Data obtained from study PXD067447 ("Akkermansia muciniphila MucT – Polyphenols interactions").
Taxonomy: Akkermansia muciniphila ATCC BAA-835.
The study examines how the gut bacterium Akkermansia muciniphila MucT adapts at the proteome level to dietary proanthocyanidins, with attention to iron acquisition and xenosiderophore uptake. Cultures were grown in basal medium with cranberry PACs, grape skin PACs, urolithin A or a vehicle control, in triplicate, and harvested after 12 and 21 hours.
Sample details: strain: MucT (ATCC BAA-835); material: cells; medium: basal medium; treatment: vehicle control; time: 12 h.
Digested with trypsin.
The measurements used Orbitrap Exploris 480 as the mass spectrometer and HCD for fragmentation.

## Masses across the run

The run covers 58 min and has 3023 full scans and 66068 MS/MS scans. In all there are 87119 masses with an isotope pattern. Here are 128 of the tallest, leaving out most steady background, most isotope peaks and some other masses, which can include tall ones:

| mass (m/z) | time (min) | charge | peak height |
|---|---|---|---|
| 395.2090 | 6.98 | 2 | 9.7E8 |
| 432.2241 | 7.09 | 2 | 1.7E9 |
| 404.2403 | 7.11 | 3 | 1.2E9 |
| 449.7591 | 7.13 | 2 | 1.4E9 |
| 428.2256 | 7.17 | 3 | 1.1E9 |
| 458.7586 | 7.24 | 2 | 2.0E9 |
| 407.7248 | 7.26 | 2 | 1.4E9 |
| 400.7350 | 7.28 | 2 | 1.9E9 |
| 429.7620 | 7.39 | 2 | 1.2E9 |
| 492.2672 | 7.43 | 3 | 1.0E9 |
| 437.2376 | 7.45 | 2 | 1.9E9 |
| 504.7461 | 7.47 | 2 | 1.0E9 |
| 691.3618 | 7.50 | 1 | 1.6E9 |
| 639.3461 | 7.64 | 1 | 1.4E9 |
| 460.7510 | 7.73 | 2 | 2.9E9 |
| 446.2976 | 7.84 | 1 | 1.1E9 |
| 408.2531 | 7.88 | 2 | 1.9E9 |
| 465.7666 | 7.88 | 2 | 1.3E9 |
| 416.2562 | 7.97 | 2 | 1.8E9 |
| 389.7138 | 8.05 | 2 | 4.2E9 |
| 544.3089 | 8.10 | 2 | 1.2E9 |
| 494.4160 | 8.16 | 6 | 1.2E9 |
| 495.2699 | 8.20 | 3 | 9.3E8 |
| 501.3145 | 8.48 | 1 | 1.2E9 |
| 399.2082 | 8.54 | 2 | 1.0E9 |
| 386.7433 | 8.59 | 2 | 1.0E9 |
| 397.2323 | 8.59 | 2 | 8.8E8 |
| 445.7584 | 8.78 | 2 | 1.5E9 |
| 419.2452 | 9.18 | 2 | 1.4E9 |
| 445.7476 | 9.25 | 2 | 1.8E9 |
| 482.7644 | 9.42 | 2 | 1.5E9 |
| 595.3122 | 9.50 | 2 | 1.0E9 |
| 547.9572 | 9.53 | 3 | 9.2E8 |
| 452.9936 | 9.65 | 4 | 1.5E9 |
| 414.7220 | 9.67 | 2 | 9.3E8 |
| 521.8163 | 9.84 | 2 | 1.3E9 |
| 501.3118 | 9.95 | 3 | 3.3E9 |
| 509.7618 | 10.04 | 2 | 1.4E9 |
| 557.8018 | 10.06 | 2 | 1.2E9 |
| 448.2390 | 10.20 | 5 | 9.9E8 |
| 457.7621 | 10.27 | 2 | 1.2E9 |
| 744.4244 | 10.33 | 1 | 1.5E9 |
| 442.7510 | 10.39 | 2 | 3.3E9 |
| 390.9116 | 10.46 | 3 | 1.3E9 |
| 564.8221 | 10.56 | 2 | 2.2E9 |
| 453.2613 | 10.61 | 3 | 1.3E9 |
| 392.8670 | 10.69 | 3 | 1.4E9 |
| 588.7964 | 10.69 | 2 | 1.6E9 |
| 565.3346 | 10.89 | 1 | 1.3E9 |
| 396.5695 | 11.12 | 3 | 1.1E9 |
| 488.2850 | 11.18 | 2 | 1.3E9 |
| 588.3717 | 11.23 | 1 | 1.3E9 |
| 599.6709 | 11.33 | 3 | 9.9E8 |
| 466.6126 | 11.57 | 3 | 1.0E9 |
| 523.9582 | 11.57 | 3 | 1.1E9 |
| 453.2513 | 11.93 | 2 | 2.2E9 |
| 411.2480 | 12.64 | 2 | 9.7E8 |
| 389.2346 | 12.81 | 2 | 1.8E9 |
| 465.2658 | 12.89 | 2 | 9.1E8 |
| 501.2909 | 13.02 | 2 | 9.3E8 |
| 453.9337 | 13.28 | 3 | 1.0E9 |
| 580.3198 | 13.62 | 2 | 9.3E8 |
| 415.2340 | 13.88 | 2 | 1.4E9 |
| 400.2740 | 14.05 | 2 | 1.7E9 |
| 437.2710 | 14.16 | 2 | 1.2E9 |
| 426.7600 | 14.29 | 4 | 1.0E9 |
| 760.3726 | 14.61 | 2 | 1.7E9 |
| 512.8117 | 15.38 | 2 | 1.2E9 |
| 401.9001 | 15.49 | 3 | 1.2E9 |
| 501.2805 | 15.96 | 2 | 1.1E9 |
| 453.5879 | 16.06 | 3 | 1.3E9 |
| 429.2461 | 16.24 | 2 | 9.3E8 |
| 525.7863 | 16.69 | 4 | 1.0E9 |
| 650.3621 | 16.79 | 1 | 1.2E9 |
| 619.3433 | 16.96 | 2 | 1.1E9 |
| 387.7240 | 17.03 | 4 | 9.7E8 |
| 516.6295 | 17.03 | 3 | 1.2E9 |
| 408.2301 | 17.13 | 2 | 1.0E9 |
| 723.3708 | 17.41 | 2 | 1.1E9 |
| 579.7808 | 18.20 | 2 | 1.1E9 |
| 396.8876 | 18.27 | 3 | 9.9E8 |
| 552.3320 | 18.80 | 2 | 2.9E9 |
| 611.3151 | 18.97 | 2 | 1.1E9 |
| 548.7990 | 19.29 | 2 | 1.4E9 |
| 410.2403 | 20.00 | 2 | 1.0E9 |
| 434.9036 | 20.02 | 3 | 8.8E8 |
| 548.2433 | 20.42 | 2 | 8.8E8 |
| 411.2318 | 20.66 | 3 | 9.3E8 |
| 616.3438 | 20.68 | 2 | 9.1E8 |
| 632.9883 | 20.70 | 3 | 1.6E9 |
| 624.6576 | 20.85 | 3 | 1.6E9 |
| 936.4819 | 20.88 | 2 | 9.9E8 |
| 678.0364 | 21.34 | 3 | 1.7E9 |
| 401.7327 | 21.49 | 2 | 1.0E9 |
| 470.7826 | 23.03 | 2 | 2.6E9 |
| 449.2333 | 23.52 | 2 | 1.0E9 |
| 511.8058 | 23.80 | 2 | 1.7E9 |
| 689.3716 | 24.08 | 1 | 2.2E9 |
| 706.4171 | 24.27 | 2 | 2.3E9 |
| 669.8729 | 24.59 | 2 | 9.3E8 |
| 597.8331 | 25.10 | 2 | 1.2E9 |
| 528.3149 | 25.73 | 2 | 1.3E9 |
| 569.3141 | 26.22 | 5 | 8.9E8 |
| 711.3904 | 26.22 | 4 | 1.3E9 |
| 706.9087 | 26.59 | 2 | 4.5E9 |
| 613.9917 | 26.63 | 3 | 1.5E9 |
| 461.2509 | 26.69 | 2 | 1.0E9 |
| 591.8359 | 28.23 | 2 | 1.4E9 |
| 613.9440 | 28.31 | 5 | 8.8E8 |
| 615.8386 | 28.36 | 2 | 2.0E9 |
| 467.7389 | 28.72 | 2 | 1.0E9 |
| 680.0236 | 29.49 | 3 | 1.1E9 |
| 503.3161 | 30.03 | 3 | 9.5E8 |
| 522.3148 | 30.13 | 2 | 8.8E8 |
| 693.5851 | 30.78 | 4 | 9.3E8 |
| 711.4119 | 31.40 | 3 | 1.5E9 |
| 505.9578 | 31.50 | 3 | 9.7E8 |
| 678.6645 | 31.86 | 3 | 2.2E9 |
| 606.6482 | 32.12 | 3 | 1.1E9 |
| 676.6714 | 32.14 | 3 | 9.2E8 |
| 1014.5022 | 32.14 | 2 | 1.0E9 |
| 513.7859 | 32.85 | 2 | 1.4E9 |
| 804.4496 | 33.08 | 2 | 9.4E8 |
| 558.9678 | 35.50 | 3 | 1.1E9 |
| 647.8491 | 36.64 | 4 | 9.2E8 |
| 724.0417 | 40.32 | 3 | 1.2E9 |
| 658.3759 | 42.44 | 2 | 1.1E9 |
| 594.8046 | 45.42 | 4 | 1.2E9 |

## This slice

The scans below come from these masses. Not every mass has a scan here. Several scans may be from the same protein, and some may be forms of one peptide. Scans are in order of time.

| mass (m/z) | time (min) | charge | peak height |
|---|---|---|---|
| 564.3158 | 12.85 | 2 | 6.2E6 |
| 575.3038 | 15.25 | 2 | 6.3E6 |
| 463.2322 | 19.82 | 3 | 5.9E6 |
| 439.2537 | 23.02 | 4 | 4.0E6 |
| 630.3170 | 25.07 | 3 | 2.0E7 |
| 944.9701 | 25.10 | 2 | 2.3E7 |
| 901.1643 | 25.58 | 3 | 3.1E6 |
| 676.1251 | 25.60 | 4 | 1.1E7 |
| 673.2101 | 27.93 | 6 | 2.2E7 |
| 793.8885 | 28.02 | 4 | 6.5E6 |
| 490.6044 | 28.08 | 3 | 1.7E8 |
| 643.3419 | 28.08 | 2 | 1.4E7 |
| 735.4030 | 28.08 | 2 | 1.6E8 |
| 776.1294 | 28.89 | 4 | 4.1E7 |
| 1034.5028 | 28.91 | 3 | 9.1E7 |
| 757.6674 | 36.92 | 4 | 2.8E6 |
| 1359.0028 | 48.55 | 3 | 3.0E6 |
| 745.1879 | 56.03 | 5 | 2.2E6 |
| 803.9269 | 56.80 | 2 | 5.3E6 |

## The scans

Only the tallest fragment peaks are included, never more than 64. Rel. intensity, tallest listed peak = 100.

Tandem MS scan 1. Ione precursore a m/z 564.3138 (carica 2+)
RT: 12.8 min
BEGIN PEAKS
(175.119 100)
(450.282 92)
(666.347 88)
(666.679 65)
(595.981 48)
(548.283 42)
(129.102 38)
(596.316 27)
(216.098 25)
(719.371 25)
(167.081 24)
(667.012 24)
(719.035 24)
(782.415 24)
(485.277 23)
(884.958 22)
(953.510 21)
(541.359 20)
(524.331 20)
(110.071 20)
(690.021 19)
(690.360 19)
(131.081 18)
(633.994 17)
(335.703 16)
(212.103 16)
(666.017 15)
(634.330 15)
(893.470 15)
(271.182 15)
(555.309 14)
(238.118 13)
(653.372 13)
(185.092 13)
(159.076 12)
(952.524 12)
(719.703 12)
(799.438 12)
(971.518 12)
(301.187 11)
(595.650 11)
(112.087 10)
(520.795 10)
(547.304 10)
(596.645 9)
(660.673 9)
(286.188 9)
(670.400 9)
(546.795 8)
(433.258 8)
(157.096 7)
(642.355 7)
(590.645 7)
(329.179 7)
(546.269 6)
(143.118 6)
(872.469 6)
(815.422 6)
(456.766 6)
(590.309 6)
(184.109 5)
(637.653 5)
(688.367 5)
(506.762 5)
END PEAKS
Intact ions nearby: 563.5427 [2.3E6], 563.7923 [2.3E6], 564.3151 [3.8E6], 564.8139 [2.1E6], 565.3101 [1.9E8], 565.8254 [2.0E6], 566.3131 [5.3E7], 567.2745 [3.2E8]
Suggested sequence: SAGLEEPIRR [99%]
Source protein: Cobyric acid synthase (cobQ, B2UM57)
Fragment assignments: 112.087 (imm R-NH3), 131.081 (a2), 159.076 (b2), 175.119 (y1), 216.098 (b3), 301.187 (a4), 329.179 (b4), 335.703 (y5²⁺), 456.766 (y7²⁺), 485.277 (y8²⁺), 520.795 (y9²⁺), 524.331 (y4-NH3), 541.359 (y4), 555.309 (precursor-H2O²⁺), 653.372 (y5-NH3), 670.400 (y5), 782.415 (y6-NH3), 799.438 (y6), 952.524 (y8-NH3), 953.510 (b9)

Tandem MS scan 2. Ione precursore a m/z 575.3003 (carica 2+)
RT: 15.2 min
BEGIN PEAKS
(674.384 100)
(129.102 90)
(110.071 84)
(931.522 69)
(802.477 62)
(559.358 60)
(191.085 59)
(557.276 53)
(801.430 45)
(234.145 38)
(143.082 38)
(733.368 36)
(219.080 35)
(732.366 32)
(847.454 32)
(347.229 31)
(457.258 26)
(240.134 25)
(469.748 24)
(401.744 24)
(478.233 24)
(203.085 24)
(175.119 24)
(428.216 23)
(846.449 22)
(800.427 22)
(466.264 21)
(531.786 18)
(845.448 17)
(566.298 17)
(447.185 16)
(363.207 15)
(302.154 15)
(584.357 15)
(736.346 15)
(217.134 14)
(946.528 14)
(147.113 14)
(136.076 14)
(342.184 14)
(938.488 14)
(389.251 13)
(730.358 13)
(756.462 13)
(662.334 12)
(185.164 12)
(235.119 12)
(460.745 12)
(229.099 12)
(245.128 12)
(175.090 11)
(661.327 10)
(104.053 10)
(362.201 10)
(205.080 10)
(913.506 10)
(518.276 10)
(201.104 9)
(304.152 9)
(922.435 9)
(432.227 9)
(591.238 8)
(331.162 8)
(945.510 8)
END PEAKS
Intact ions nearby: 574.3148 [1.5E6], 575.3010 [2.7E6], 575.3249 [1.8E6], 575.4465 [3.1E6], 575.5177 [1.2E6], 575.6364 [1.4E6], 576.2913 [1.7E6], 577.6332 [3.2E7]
Suggested sequence: SMEKDGLLTR [99%]
Source protein: Transcriptional regulator, HxlR family (Amuc_0802, B2UQA0)
Fragment assignments: 104.053 (imm M), 175.119 (y1), 191.085 (a2), 219.080 (b2), 389.251 (y3), 401.744 (y7²⁺), 457.258 (y8-H2O²⁺), 466.264 (y8²⁺), 531.786 (y9²⁺), 559.358 (y5), 566.298 (precursor-H2O²⁺), 674.384 (y6), 802.477 (y7), 913.506 (y8-H2O), 931.522 (y8)
Likely interfering peptide: MAVIAQTQER, 2+, precursor 573.80. Ions: 203.085 (b2), 302.154 (b3), 661.327 (y5), 732.366 (y6), 845.448 (y7)

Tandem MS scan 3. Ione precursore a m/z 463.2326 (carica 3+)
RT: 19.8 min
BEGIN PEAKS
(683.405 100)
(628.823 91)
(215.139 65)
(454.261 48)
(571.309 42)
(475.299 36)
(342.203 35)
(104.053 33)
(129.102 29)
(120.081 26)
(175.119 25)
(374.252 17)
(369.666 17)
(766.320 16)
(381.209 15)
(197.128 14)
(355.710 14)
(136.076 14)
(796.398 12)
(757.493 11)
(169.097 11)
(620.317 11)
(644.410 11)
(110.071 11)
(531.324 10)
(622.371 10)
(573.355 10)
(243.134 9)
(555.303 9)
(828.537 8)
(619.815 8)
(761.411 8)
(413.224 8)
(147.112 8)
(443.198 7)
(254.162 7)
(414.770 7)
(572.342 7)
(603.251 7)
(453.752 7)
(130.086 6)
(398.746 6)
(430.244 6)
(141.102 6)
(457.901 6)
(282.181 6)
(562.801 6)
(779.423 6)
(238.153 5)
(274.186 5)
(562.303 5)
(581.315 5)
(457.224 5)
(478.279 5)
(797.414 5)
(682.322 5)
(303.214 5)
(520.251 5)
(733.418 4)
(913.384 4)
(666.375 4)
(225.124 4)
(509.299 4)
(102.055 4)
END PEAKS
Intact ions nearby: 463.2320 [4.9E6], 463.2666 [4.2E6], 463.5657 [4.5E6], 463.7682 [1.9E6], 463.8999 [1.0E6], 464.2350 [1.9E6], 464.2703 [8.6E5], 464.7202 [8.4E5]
Suggested sequence: MDAREYFTAKR [99%]
Source protein: Cobyric acid synthase (cobQ, B2UM57)
Fragment assignments: 102.055 (imm E), 104.053 (imm M), 120.081 (imm F), 136.076 (imm Y), 175.119 (y1), 238.153 (y4²⁺), 303.214 (y2), 374.252 (y3), 381.209 (y9³⁺), 457.224 (precursor-H2O³⁺), 475.299 (y4), 520.251 (int(AREY)), 562.303 (y9-H2O²⁺), 562.801 (y9-NH3²⁺), 571.309 (y9²⁺), 603.251 (b5), 619.815 (y10-H2O²⁺), 620.317 (y10-NH3²⁺), 622.371 (y5), 628.823 (y10²⁺), 766.320 (b6), 913.384 (b7)

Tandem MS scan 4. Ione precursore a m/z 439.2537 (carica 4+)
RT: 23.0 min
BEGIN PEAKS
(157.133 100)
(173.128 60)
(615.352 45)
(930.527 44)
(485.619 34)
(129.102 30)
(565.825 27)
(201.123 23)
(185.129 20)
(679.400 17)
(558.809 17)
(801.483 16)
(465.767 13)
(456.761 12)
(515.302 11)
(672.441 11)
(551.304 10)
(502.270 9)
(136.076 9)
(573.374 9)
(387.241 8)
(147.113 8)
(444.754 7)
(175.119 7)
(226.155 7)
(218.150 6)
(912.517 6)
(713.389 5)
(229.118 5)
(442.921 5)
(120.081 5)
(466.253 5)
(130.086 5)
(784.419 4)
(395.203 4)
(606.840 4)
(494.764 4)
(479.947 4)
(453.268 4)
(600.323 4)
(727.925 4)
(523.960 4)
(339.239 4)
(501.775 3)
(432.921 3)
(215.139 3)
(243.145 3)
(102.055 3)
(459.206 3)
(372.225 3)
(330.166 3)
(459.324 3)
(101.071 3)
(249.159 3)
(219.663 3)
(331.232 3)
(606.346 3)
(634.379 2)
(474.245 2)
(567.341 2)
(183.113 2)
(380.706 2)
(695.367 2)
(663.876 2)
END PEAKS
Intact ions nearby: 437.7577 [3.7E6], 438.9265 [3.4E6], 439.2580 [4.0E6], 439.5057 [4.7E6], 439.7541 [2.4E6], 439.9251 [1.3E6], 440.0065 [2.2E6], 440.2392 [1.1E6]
Suggested sequence: AIDPKLIDDLNSRRK [99%]
Source protein: Carboxyl transferase (Amuc_0201, B2UM96)
Fragment assignments: 129.102 (y1-H2O), 130.086 (y1-NH3), 147.113 (y1), 157.133 (a2), 185.129 (b2), 201.123 (int(ID-CO)), 226.155 (int(PK)), 229.118 (int(ID)), 339.239 (int(PKL)), 387.241 (y6²⁺), 444.754 (y7²⁺), 453.268 (y11³⁺), 485.619 (y12³⁺), 502.270 (y8²⁺), 523.960 (y13³⁺), 558.809 (y9²⁺), 606.346 (y10-H2O²⁺), 606.840 (y10-NH3²⁺), 615.352 (y10²⁺), 679.400 (y11²⁺), 727.925 (y12²⁺)
Likely interfering peptide: AITVEEVNKLAK, 3+, precursor 438.93. Ions: 218.150 (y2), 331.232 (y3), 573.374 (y5), 672.441 (y6), 801.483 (y7), 930.527 (y8)

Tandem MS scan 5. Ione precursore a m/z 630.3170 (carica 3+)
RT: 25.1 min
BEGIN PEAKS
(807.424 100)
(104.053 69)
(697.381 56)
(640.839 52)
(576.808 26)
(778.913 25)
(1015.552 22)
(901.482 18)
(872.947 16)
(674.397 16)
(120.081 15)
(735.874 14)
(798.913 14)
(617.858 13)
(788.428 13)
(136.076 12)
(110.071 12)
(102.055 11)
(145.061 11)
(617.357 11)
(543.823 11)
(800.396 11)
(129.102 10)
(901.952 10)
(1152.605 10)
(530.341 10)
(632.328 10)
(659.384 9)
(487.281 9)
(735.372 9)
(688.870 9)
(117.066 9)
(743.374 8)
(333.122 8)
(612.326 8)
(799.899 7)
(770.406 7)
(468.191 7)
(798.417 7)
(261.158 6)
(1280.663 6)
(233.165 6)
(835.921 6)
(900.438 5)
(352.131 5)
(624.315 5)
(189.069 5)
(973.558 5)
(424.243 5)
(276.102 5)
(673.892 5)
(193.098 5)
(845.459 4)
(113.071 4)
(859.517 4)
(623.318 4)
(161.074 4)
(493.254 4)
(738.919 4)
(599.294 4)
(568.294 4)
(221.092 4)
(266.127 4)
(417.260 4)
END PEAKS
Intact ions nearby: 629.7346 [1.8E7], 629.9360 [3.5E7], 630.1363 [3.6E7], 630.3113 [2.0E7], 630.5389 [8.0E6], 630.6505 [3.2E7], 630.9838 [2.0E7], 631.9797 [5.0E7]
Suggested sequence: SGMGYLGAHNLEELRNK [99%]
Source protein: Inosine-5'-monophosphate dehydrogenase (guaB, B2UQ38)
Fragment assignments: 102.055 (imm E), 104.053 (imm M), 110.071 (imm H), 117.066 (a2), 129.102 (y1-H2O), 136.076 (imm Y), 145.061 (b2), 161.074 (int(GM-CO)), 189.069 (int(GM)), 193.098 (int(GY-CO)), 221.092 (int(GY)), 261.158 (y2), 266.127 (int(GAH)), 276.102 (b3), 333.122 (b4), 352.131 (int(MGY)), 417.260 (y3), 530.341 (y4), 568.294 (y9-NH3²⁺), 576.808 (y9²⁺), 612.326 (y10²⁺), 624.315 (precursor-H2O³⁺), 632.328 (y11-NH3²⁺), 640.839 (y11²⁺), 659.384 (y5), 688.870 (y12-NH3²⁺), 697.381 (y12²⁺), 778.913 (y13²⁺), 788.428 (y6), 798.417 (y14-H2O²⁺), 798.913 (y14-NH3²⁺), 807.424 (y14²⁺), 872.947 (y15²⁺), 1015.552 (y8), 1152.605 (y9), 1280.663 (y11)

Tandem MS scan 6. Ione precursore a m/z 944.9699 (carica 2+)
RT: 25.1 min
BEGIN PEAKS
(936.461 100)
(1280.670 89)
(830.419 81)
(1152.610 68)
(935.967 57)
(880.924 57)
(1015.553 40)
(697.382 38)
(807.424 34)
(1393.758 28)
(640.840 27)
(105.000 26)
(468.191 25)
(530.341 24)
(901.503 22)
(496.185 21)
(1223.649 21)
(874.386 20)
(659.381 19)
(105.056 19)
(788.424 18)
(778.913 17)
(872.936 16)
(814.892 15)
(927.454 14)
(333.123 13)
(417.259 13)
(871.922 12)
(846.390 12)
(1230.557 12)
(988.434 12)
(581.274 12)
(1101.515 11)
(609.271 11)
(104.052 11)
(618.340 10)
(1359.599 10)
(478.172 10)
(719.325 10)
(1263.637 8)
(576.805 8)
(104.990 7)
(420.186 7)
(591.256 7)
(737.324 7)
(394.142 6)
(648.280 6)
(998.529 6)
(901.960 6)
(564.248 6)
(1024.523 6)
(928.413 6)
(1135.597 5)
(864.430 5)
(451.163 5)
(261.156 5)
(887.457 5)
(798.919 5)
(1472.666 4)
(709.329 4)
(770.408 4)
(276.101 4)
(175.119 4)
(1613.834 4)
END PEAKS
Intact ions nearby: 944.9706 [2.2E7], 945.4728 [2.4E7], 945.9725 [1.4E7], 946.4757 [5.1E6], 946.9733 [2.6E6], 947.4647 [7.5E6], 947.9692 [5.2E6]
The same neutral mass as scan 5, at another charge and at about the same time. The peaks in common include scan 5's y9, y9²⁺, y11, y11²⁺, y12²⁺, y13²⁺, y14²⁺ and y15²⁺.
Suggested sequence: SGMGYLGAHNLEELRNK [99%]
Source protein: Inosine-5'-monophosphate dehydrogenase (guaB, B2UQ38)
Fragment assignments: 104.052 (imm M), 261.156 (y2), 276.101 (b3), 333.123 (b4), 417.259 (y3), 468.191 (a5), 478.172 (b5-H2O), 496.185 (b5), 530.341 (y4), 576.805 (y9²⁺), 581.274 (a6), 591.256 (b6-H2O), 609.271 (b6), 640.840 (y11²⁺), 648.280 (b7-H2O), 659.381 (y5), 697.382 (y12²⁺), 709.329 (a8), 719.325 (b8-H2O), 737.324 (b8), 770.408 (y6-H2O), 778.913 (y13²⁺), 788.424 (y6), 798.919 (y14-NH3²⁺), 807.424 (y14²⁺), 814.892 (b15²⁺), 846.390 (a9), 864.430 (y15-NH3²⁺), 871.922 (b16²⁺), 872.936 (y15²⁺), 874.386 (b9), 901.503 (y7), 935.967 (precursor-H2O²⁺), 936.461 (precursor-NH3²⁺), 988.434 (b10), 998.529 (y8-NH3), 1015.553 (y8), 1101.515 (b11), 1135.597 (y9-NH3), 1152.610 (y9), 1223.649 (y10), 1230.557 (b12), 1263.637 (y11-NH3), 1280.670 (y11), 1359.599 (b13), 1393.758 (y12), 1613.834 (y14)

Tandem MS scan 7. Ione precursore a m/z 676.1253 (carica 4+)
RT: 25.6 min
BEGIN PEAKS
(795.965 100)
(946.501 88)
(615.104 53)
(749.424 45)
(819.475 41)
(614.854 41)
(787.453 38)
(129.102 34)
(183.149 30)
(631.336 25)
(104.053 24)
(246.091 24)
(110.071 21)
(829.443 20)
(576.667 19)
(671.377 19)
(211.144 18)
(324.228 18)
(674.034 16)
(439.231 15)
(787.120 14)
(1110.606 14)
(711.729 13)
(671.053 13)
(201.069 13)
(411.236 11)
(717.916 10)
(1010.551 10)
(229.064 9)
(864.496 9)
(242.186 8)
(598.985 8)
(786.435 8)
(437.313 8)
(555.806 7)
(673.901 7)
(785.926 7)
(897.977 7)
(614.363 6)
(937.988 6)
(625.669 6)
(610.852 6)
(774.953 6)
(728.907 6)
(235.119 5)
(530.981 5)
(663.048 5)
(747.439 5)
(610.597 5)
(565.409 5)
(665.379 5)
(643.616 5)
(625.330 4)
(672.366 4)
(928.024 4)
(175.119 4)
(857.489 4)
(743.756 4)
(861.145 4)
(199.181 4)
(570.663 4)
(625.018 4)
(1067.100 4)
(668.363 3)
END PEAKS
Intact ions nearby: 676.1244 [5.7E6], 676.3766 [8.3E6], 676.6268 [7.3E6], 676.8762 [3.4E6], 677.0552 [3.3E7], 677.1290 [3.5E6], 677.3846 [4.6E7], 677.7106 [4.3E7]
Suggested sequence: MNPILLKPHSNTGSQVIVMGRPVGR [99%]
Source protein: Cobyric acid synthase (cobQ, B2UM57)
Fragment assignments: 104.053 (imm M), 110.071 (imm H), 175.119 (y1), 183.149 (int(PI-CO)), 211.144 (int(PI)), 229.064 (b2-NH3), 235.119 (int(PH)), 242.186 (int(LK)), 246.091 (b2), 324.228 (int(PIL)), 411.236 (y4-NH3), 437.313 (int(PILL)), 565.409 (int(PILLK)), 598.985 (y17³⁺), 614.854 (y23⁴⁺), 615.104 (y23⁴⁺ isotope), 631.336 (y18³⁺), 674.034 (y19³⁺), 711.729 (y20³⁺), 728.907 (y14²⁺), 749.424 (y21³⁺), 785.926 (y15²⁺), 786.435 (y15²⁺ isotope), 787.120 (y22³⁺), 787.453 (y22³⁺ isotope), 819.475 (y23³⁺), 829.443 (y16²⁺), 857.489 (y24³⁺), 897.977 (y17²⁺), 937.988 (y18-NH3²⁺), 946.501 (y18²⁺), 1010.551 (y19²⁺), 1067.100 (y20²⁺)

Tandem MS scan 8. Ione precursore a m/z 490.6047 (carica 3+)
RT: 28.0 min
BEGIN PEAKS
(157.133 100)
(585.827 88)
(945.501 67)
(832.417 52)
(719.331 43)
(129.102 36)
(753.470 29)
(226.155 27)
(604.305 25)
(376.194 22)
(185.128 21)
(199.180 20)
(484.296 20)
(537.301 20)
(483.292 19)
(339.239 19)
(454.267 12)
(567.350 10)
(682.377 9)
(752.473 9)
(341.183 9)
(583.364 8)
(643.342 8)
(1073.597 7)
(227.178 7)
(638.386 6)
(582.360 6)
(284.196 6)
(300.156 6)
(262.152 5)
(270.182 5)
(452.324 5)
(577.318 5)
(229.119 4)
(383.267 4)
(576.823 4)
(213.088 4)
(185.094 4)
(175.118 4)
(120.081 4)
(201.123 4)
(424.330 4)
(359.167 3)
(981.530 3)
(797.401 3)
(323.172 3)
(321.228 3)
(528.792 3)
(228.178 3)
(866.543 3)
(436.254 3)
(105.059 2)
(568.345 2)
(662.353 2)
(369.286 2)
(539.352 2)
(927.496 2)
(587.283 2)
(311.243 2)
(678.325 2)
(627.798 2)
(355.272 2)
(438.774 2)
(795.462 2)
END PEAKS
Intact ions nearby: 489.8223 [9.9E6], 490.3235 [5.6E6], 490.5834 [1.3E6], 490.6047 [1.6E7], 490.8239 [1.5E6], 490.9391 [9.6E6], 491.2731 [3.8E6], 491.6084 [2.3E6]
Against scan 4, this peptide measures about 284.19 Da lighter. The peaks in common include scan 4's b2. Moved by the same mass, divided by the ion's charge: that scan's y11²⁺ to 537.301 (y9²⁺ here), y12²⁺ to 585.827 (y10²⁺ here).
Suggested sequence: AIDPKLIDDLNSR [99%]
Source protein: Carboxyl transferase (Amuc_0201, B2UM96)
Fragment assignments: 157.133 (a2), 175.118 (y1), 185.094 (int(DP-CO)), 185.128 (b2), 199.180 (int(LI-CO)), 201.123 (int(ID-CO)), 213.088 (int(DP)), 226.155 (int(PK)), 227.178 (int(LI)), 229.119 (int(ID)), 262.152 (y2), 300.156 (b3), 339.239 (int(PKL)), 341.183 (int(DPK)), 355.272 (int(KLI)), 359.167 (y3-NH3), 376.194 (y3), 452.324 (int(PKLI)), 454.267 (int(IDPK)), 528.792 (y9-NH3²⁺), 537.301 (y9²⁺), 567.350 (int(PKLID)), 576.823 (y10-H2O²⁺), 577.318 (y10-NH3²⁺), 585.827 (y10²⁺), 587.283 (y5-NH3), 604.305 (y5), 638.386 (b6), 643.342 (y11²⁺), 682.377 (int(PKLIDD)), 719.331 (y6), 832.417 (y7), 927.496 (y8-H2O), 945.501 (y8), 981.530 (b9), 1073.597 (y9)

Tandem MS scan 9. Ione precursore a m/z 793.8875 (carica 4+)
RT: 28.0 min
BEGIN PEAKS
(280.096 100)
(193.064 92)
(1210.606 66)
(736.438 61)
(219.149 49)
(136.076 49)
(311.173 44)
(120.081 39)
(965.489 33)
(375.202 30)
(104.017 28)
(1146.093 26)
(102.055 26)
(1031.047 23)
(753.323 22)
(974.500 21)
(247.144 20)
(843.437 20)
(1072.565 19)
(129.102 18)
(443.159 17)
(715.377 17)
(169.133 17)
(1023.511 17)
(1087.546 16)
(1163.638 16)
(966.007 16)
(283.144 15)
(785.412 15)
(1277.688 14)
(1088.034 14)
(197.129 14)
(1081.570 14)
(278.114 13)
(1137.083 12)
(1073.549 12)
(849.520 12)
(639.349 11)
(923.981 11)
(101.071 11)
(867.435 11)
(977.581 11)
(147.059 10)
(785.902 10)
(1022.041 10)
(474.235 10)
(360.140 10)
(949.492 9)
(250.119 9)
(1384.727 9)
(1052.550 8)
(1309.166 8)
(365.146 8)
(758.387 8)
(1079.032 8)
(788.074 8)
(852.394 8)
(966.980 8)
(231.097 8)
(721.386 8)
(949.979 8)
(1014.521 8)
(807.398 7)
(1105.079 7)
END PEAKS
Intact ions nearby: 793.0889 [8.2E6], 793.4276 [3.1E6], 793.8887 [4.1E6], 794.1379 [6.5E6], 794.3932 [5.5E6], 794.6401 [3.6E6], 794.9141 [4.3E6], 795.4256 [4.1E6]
Suggested sequence: FVQITSGGLKESHPHDITITEEPVNYSC[Propionamide] [40%] or other [60%]
Source protein: Inosine-5'-monophosphate dehydrogenase (guaB, B2UQ38), if the peptide is right
Fragment assignments: 101.071 (imm Q), 102.055 (imm E), 120.081 (imm F), 136.076 (imm Y), 169.133 (int(PV-CO)), 193.064 (y1), 197.129 (int(PV)), 219.149 (a2), 231.097 (int(TE)), 247.144 (b2), 250.119 (int(NY-CO)), 278.114 (int(NY)), 280.096 (y2), 311.173 (int(PVN)), 360.140 (int(TEE)), 365.146 (int(NYS)), 375.202 (b3), 443.159 (y3), 474.235 (int(PVNY)), 715.377 (b7-H2O), 721.386 (b20³⁺), 753.323 (y6), 807.398 (b22³⁺), 867.435 (b16²⁺), 923.981 (b17²⁺), 965.489 (b18-H2O²⁺), 974.500 (b18²⁺), 1022.041 (b19-H2O²⁺), 1031.047 (b19²⁺), 1072.565 (b20-H2O²⁺), 1081.570 (b20²⁺), 1137.083 (b21-H2O²⁺), 1146.093 (b21²⁺), 1210.606 (b22²⁺), 1384.727 (b13)

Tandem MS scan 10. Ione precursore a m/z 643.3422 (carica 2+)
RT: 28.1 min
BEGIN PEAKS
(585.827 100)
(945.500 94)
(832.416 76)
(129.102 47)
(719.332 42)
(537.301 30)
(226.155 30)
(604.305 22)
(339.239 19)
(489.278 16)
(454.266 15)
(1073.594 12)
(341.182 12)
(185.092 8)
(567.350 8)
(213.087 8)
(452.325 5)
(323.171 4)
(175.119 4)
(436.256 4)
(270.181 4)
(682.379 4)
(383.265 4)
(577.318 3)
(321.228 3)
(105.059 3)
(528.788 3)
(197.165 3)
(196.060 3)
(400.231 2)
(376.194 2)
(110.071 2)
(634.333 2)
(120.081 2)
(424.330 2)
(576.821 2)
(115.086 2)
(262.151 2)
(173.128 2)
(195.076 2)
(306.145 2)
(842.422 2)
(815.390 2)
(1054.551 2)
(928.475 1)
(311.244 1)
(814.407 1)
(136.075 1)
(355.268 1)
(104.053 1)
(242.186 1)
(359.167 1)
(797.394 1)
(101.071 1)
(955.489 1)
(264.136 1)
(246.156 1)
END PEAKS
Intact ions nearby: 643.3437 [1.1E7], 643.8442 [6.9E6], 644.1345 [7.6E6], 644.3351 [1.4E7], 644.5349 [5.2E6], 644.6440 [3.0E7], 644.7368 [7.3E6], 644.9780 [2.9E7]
Against scan 8, the neutral mass is about 184.12 Da lighter. The two peak together, so the shorter may have broken off the longer in the ion source. Recurring here: that scan's y3, y5, y6, y7, y8, y9, y9²⁺ and y10²⁺. Moved by the same mass: that scan's b6 to 454.266 (b4 here).
Suggested sequence: DPKLIDDLNSR [99%]
Source protein: Carboxyl transferase (Amuc_0201, B2UM96)
Fragment assignments: 175.119 (y1), 185.092 (a2), 195.076 (b2-H2O), 213.087 (b2), 226.155 (int(PK)), 242.186 (int(KL)), 262.151 (y2), 323.171 (b3-H2O), 339.239 (int(PKL)), 341.182 (b3), 355.268 (int(KLI)), 359.167 (y3-NH3), 376.194 (y3), 436.256 (b4-H2O), 452.325 (int(PKLI)), 454.266 (b4), 489.278 (y4), 528.788 (y9-NH3²⁺), 537.301 (y9²⁺), 567.350 (b5), 576.821 (y10-H2O²⁺), 577.318 (y10-NH3²⁺), 585.827 (y10²⁺), 604.305 (y5), 634.333 (precursor-H2O²⁺), 682.379 (b6), 719.332 (y6), 814.407 (y7-H2O), 815.390 (y7-NH3), 832.416 (y7), 928.475 (y8-NH3), 945.500 (y8), 1073.594 (y9)

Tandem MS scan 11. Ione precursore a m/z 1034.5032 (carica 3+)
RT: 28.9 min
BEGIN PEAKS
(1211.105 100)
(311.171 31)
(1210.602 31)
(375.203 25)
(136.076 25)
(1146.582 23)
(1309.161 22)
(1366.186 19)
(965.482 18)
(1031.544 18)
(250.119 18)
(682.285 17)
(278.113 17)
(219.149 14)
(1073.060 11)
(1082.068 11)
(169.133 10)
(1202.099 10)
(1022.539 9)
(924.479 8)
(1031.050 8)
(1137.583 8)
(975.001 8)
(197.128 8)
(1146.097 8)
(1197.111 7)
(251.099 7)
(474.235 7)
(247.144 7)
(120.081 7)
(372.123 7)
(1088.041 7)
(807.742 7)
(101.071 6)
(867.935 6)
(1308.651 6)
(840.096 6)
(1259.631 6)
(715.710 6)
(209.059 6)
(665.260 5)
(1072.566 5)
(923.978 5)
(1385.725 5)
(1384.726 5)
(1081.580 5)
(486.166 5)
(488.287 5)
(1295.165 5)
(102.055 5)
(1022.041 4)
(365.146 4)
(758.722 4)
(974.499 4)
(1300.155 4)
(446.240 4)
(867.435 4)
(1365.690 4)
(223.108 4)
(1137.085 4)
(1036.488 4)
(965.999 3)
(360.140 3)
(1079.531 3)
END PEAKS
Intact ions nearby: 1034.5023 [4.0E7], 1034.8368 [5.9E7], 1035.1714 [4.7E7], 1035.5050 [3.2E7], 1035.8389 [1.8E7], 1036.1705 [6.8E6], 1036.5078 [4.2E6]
Suggested sequence: FVQITSGGLKESHPHDITITEEPVNYSC [99%]
Source protein: Inosine-5'-monophosphate dehydrogenase (guaB, B2UQ38)
Fragment assignments: 101.071 (imm Q), 102.055 (imm E), 120.081 (imm F), 136.076 (imm Y), 169.133 (int(PV-CO)), 197.128 (int(PV)), 209.059 (y2), 219.149 (a2), 247.144 (b2), 250.119 (int(NY-CO)), 278.113 (int(NY)), 311.171 (int(PVN)), 360.140 (int(TEE)), 365.146 (int(NYS)), 372.123 (y3), 375.203 (b3), 474.235 (int(PVNY)), 486.166 (y4), 488.287 (b4), 665.260 (y6-NH3), 682.285 (y6), 867.435 (b16²⁺), 867.935 (b16²⁺ isotope), 923.978 (b17²⁺), 924.479 (b17²⁺ isotope), 974.499 (b18²⁺), 975.001 (b18²⁺ isotope), 1022.041 (b19-H2O²⁺), 1022.539 (b19-NH3²⁺), 1031.050 (b19²⁺), 1031.544 (b19²⁺ isotope), 1072.566 (b20-H2O²⁺), 1073.060 (b20-NH3²⁺), 1137.085 (b21-H2O²⁺), 1137.583 (b21-NH3²⁺), 1146.097 (b21²⁺), 1202.099 (b22-NH3²⁺), 1210.602 (b22²⁺), 1300.155 (b24-NH3²⁺), 1365.690 (b25²⁺), 1384.726 (b13), 1385.725 (b13 isotope)

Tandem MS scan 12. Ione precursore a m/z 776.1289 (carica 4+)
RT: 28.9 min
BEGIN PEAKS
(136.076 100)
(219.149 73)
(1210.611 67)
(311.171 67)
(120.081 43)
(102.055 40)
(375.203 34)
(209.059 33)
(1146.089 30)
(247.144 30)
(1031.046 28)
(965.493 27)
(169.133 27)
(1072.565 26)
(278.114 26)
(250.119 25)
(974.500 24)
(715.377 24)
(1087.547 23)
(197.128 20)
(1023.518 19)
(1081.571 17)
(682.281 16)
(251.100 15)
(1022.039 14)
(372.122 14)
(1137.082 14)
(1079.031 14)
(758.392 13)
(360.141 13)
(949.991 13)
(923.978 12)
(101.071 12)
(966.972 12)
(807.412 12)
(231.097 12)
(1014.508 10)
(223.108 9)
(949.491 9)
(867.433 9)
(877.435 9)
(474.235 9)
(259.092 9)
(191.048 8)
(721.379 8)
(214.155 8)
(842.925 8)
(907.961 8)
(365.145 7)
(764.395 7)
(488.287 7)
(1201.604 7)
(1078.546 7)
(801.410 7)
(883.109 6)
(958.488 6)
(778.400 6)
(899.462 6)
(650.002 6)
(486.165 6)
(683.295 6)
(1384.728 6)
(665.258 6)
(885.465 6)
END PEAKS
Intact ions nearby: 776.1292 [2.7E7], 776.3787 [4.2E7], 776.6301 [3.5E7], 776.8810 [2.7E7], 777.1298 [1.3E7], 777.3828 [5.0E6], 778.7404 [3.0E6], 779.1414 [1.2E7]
The same neutral mass as scan 11, in a different charge state and at about the same time. Shared peaks include scan 11's b18²⁺, b19²⁺, b21²⁺, b22²⁺, y2, y3, y4 and y6.
Suggested sequence: FVQITSGGLKESHPHDITITEEPVNYSC [99%]
Source protein: Inosine-5'-monophosphate dehydrogenase (guaB, B2UQ38)
Fragment assignments: 101.071 (imm Q), 102.055 (imm E), 120.081 (imm F), 136.076 (imm Y), 169.133 (int(PV-CO)), 191.048 (y2-H2O), 197.128 (int(PV)), 209.059 (y2), 219.149 (a2), 223.108 (int(YS-CO)), 231.097 (int(TE)), 247.144 (b2), 250.119 (int(NY-CO)), 251.100 (int(YS)), 259.092 (int(EE)), 278.114 (int(NY)), 311.171 (int(PVN)), 360.141 (int(TEE)), 365.145 (int(NYS)), 372.122 (y3), 375.203 (b3), 474.235 (int(PVNY)), 486.165 (y4), 488.287 (b4), 650.002 (b18³⁺), 665.258 (y6-NH3), 682.281 (y6), 715.377 (b7-H2O), 721.379 (b20³⁺), 764.395 (b21³⁺), 801.410 (b15-NH3²⁺), 807.412 (b22³⁺), 867.433 (b16²⁺), 923.978 (b17²⁺), 965.493 (b18-H2O²⁺), 974.500 (b18²⁺), 1022.039 (b19-H2O²⁺), 1031.046 (b19²⁺), 1072.565 (b20-H2O²⁺), 1081.571 (b20²⁺), 1137.082 (b21-H2O²⁺), 1146.089 (b21²⁺), 1201.604 (b22-H2O²⁺), 1210.611 (b22²⁺), 1384.728 (b13)

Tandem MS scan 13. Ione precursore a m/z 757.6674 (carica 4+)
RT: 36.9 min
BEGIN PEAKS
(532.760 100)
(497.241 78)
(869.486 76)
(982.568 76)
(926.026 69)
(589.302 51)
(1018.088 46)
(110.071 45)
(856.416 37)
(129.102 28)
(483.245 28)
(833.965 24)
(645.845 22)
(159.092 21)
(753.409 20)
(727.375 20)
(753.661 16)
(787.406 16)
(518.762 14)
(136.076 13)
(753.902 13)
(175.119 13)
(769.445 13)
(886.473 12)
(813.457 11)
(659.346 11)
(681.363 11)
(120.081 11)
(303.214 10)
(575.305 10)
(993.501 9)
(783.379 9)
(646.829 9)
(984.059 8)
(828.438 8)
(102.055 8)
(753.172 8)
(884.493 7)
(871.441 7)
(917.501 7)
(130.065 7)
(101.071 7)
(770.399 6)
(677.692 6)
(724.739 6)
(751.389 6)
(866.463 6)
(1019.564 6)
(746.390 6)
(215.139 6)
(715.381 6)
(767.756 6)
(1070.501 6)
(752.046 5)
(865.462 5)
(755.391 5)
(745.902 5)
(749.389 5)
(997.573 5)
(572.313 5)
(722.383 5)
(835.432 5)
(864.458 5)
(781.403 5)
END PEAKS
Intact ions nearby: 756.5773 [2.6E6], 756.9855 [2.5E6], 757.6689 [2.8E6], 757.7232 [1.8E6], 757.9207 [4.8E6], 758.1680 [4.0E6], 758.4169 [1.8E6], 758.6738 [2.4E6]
Suggested sequence: SGVRTPEEHALLAEALRAELAGNGPSIIR [90%]
Source protein: Cobyric acid synthase (cobQ, B2UM57)
Fragment assignments: 102.055 (imm E), 110.071 (imm H), 175.119 (y1), 497.241 (b9²⁺), 532.760 (b10²⁺), 589.302 (b11²⁺), 645.845 (b12²⁺), 677.692 (b19³⁺), 681.363 (b13²⁺), 715.381 (b20³⁺), 727.375 (b7), 753.409 (precursor-NH3⁴⁺), 753.661 (precursor-NH3⁴⁺ isotope), 767.756 (y22³⁺), 769.445 (y15²⁺), 781.403 (b15²⁺), 813.457 (y8), 833.965 (y16²⁺), 856.416 (b8), 869.486 (y17²⁺), 884.493 (y9), 926.026 (y18²⁺), 982.568 (y19²⁺), 997.573 (y10), 1018.088 (y20²⁺)

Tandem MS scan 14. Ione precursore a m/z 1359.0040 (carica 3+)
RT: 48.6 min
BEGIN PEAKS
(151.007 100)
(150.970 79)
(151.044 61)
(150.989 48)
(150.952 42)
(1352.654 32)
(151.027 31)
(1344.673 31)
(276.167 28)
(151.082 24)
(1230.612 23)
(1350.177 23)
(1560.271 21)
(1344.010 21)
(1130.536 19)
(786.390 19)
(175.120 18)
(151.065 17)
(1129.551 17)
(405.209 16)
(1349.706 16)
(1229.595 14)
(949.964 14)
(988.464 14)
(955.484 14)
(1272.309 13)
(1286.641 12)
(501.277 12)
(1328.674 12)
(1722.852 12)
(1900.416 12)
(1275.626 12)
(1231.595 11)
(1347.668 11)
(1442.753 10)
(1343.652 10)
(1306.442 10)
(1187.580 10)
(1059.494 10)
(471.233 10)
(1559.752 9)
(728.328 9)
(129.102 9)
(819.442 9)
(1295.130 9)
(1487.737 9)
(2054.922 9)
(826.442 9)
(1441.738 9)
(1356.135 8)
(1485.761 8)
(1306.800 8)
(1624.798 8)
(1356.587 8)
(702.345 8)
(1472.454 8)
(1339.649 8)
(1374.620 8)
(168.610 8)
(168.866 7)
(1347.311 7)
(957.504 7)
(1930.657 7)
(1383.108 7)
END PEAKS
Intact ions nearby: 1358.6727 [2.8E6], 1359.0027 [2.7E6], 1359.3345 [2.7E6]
Suggested sequence: RQGELLEEYRDAFYNPYVAAGM[Oxidation]GQITEVINPEETR [90%]
Source protein: a variant or close relative of Carboxyl transferase (Amuc_0201, B2UM96)
Fragment assignments: 175.120 (y1), 276.167 (y2), 405.209 (y3), 471.233 (b4), 728.328 (y6-NH3), 826.442 (b7), 955.484 (b8), 957.504 (y8), 1187.580 (y10), 1343.652 (y24²⁺), 1485.761 (y13), 1559.752 (b27²⁺), 1722.852 (b30²⁺), 1900.416 (b33²⁺)

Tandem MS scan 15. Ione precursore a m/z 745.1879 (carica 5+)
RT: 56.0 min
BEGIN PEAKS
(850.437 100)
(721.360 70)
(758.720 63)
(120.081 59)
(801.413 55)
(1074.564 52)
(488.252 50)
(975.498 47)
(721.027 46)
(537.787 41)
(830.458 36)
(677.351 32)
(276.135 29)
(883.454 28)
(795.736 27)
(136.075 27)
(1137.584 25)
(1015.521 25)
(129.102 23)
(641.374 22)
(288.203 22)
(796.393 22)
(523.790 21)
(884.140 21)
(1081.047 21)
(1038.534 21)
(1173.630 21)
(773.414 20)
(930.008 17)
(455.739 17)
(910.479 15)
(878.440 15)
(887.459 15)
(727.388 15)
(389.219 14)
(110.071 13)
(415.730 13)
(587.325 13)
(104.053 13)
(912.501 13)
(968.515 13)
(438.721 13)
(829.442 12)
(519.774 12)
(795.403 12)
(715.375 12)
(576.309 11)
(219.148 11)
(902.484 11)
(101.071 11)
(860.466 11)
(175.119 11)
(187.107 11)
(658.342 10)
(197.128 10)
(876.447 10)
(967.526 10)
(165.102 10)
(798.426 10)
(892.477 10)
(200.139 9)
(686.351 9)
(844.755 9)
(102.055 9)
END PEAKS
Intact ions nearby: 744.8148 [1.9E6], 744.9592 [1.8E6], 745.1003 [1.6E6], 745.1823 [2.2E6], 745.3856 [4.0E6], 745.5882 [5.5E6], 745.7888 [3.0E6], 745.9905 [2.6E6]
Suggested sequence: VPYKGMLADVVFQLMGGLRSGMGYLGAHNLEELR [99%]
Source protein: Inosine-5'-monophosphate dehydrogenase (guaB, B2UQ38)
Fragment assignments: 101.071 (imm Q), 102.055 (imm E), 104.053 (imm M), 110.071 (imm H), 120.081 (imm F), 136.075 (imm Y), 175.119 (y1), 197.128 (b2), 276.135 (int(FQ)), 288.203 (y2), 389.219 (int(PYK)), 455.739 (y7²⁺), 488.252 (b9²⁺), 519.774 (y9²⁺), 537.787 (b10²⁺), 576.309 (y10²⁺), 587.325 (b11²⁺), 641.374 (y5-H2O), 658.342 (y18³⁺), 677.351 (y19³⁺), 686.351 (y12²⁺), 721.027 (y20³⁺), 721.360 (y20³⁺ isotope), 758.720 (y21³⁺), 773.414 (y6), 801.413 (y22³⁺), 850.437 (y23³⁺), 860.466 (b8), 883.454 (y24³⁺), 892.477 (y7-H2O), 910.479 (y7), 975.498 (b9), 1015.521 (y19²⁺), 1038.534 (y9), 1074.564 (b10), 1081.047 (y20²⁺), 1137.584 (y21²⁺), 1173.630 (b11)

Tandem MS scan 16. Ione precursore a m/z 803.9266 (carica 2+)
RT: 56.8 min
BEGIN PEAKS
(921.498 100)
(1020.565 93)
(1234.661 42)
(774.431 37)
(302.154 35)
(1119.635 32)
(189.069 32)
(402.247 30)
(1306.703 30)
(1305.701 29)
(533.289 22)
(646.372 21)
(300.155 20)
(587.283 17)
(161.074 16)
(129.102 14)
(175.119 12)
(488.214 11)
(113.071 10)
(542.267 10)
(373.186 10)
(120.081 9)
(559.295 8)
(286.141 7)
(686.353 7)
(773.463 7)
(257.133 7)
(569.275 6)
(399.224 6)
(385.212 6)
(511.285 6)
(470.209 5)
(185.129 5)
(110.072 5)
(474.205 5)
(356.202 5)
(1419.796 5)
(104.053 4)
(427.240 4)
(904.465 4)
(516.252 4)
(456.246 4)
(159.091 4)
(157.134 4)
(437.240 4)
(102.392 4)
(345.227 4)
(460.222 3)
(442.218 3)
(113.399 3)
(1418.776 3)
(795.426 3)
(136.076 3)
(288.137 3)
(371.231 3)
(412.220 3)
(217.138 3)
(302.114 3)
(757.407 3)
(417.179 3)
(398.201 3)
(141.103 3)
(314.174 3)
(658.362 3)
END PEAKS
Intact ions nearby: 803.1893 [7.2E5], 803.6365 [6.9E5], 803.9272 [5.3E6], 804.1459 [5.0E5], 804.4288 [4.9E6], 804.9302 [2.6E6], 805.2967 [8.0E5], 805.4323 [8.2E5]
Suggested sequence: GMLADVVFQLMGGLR [99%]
Source protein: Inosine-5'-monophosphate dehydrogenase (guaB, B2UQ38)
Fragment assignments: 104.053 (imm M), 120.081 (imm F), 157.134 (int(LA-CO)), 161.074 (a2), 175.119 (y1), 185.129 (int(LA)), 189.069 (b2), 286.141 (int(ADV)), 300.155 (int(LAD)), 302.154 (b3), 314.174 (int(DVV)), 345.227 (y3), 373.186 (b4), 399.224 (int(LADV)), 402.247 (y4), 460.222 (a5), 470.209 (b5-H2O), 488.214 (b5), 533.289 (y5), 559.295 (a6), 569.275 (b6-H2O), 587.283 (b6), 646.372 (y6), 658.362 (a7), 686.353 (b7), 757.407 (y7-NH3), 774.431 (y7), 904.465 (y8-NH3), 921.498 (y8), 1020.565 (y9), 1119.635 (y10), 1234.661 (y11), 1305.701 (y12), 1306.703 (y12 isotope), 1418.776 (y13)

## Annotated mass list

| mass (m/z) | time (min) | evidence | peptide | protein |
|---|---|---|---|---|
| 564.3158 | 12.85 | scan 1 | SAGLEEPIRR | cobQ |
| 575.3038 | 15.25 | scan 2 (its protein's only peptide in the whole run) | SMEKDGLLTR | Transcriptional regulator, HxlR family (B2UQA0) (rests on one peptide) |
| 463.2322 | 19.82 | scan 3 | MDAREYFTAKR | cobQ |
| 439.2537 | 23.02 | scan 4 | AIDPKLIDDLNSRRK | Carboxyl transferase (B2UM96) |
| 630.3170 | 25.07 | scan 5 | SGMGYLGAHNLEELRNK | guaB |
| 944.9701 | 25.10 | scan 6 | SGMGYLGAHNLEELRNK | guaB |
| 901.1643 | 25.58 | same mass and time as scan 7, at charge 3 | MNPILLKPHSNTGSQVIVMGRPVGR | cobQ |
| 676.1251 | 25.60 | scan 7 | MNPILLKPHSNTGSQVIVMGRPVGR | cobQ |
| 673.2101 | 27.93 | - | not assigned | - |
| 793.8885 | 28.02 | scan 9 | FVQITSGGLKESHPHDITITEEPVNYSC[Propionamide] (only a guess) | guaB, if the peptide is right |
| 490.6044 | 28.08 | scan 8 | AIDPKLIDDLNSR | Carboxyl transferase (B2UM96) |
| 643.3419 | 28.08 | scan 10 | DPKLIDDLNSR | Carboxyl transferase (B2UM96) |
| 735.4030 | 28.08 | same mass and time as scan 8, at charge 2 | AIDPKLIDDLNSR | Carboxyl transferase (B2UM96) |
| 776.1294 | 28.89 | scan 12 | FVQITSGGLKESHPHDITITEEPVNYSC | guaB |
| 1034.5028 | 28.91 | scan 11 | FVQITSGGLKESHPHDITITEEPVNYSC | guaB |
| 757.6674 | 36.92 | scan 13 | SGVRTPEEHALLAEALRAELAGNGPSIIR | cobQ |
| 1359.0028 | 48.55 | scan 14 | RQGELLEEYRDAFYNPYVAAGM[Oxidation]GQITEVINPEETR | a variant or close relative of Carboxyl transferase (B2UM96) |
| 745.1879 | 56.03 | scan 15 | VPYKGMLADVVFQLMGGLRSGMGYLGAHNLEELR | guaB |
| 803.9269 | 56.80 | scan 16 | GMLADVVFQLMGGLR | guaB |

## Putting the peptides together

- Scans 1, 3, 7 and 13: 4 peptides of Cobyric acid synthase (cobQ, B2UM57). These scans cover residues 336-364, 440-475 and 679-688 of its 858 residues.
- Scans 4, 8, 10 and 14: 4 peptides of Carboxyl transferase (Amuc_0201, B2UM96) or of its close relatives.
- Scans 5, 6, 11, 12, 15 and 16: 4 peptides of Inosine-5'-monophosphate dehydrogenase (guaB, B2UQ38). These scans cover residues 418-453 and 456-483 of its 483 residues. Scan 9 may belong here too.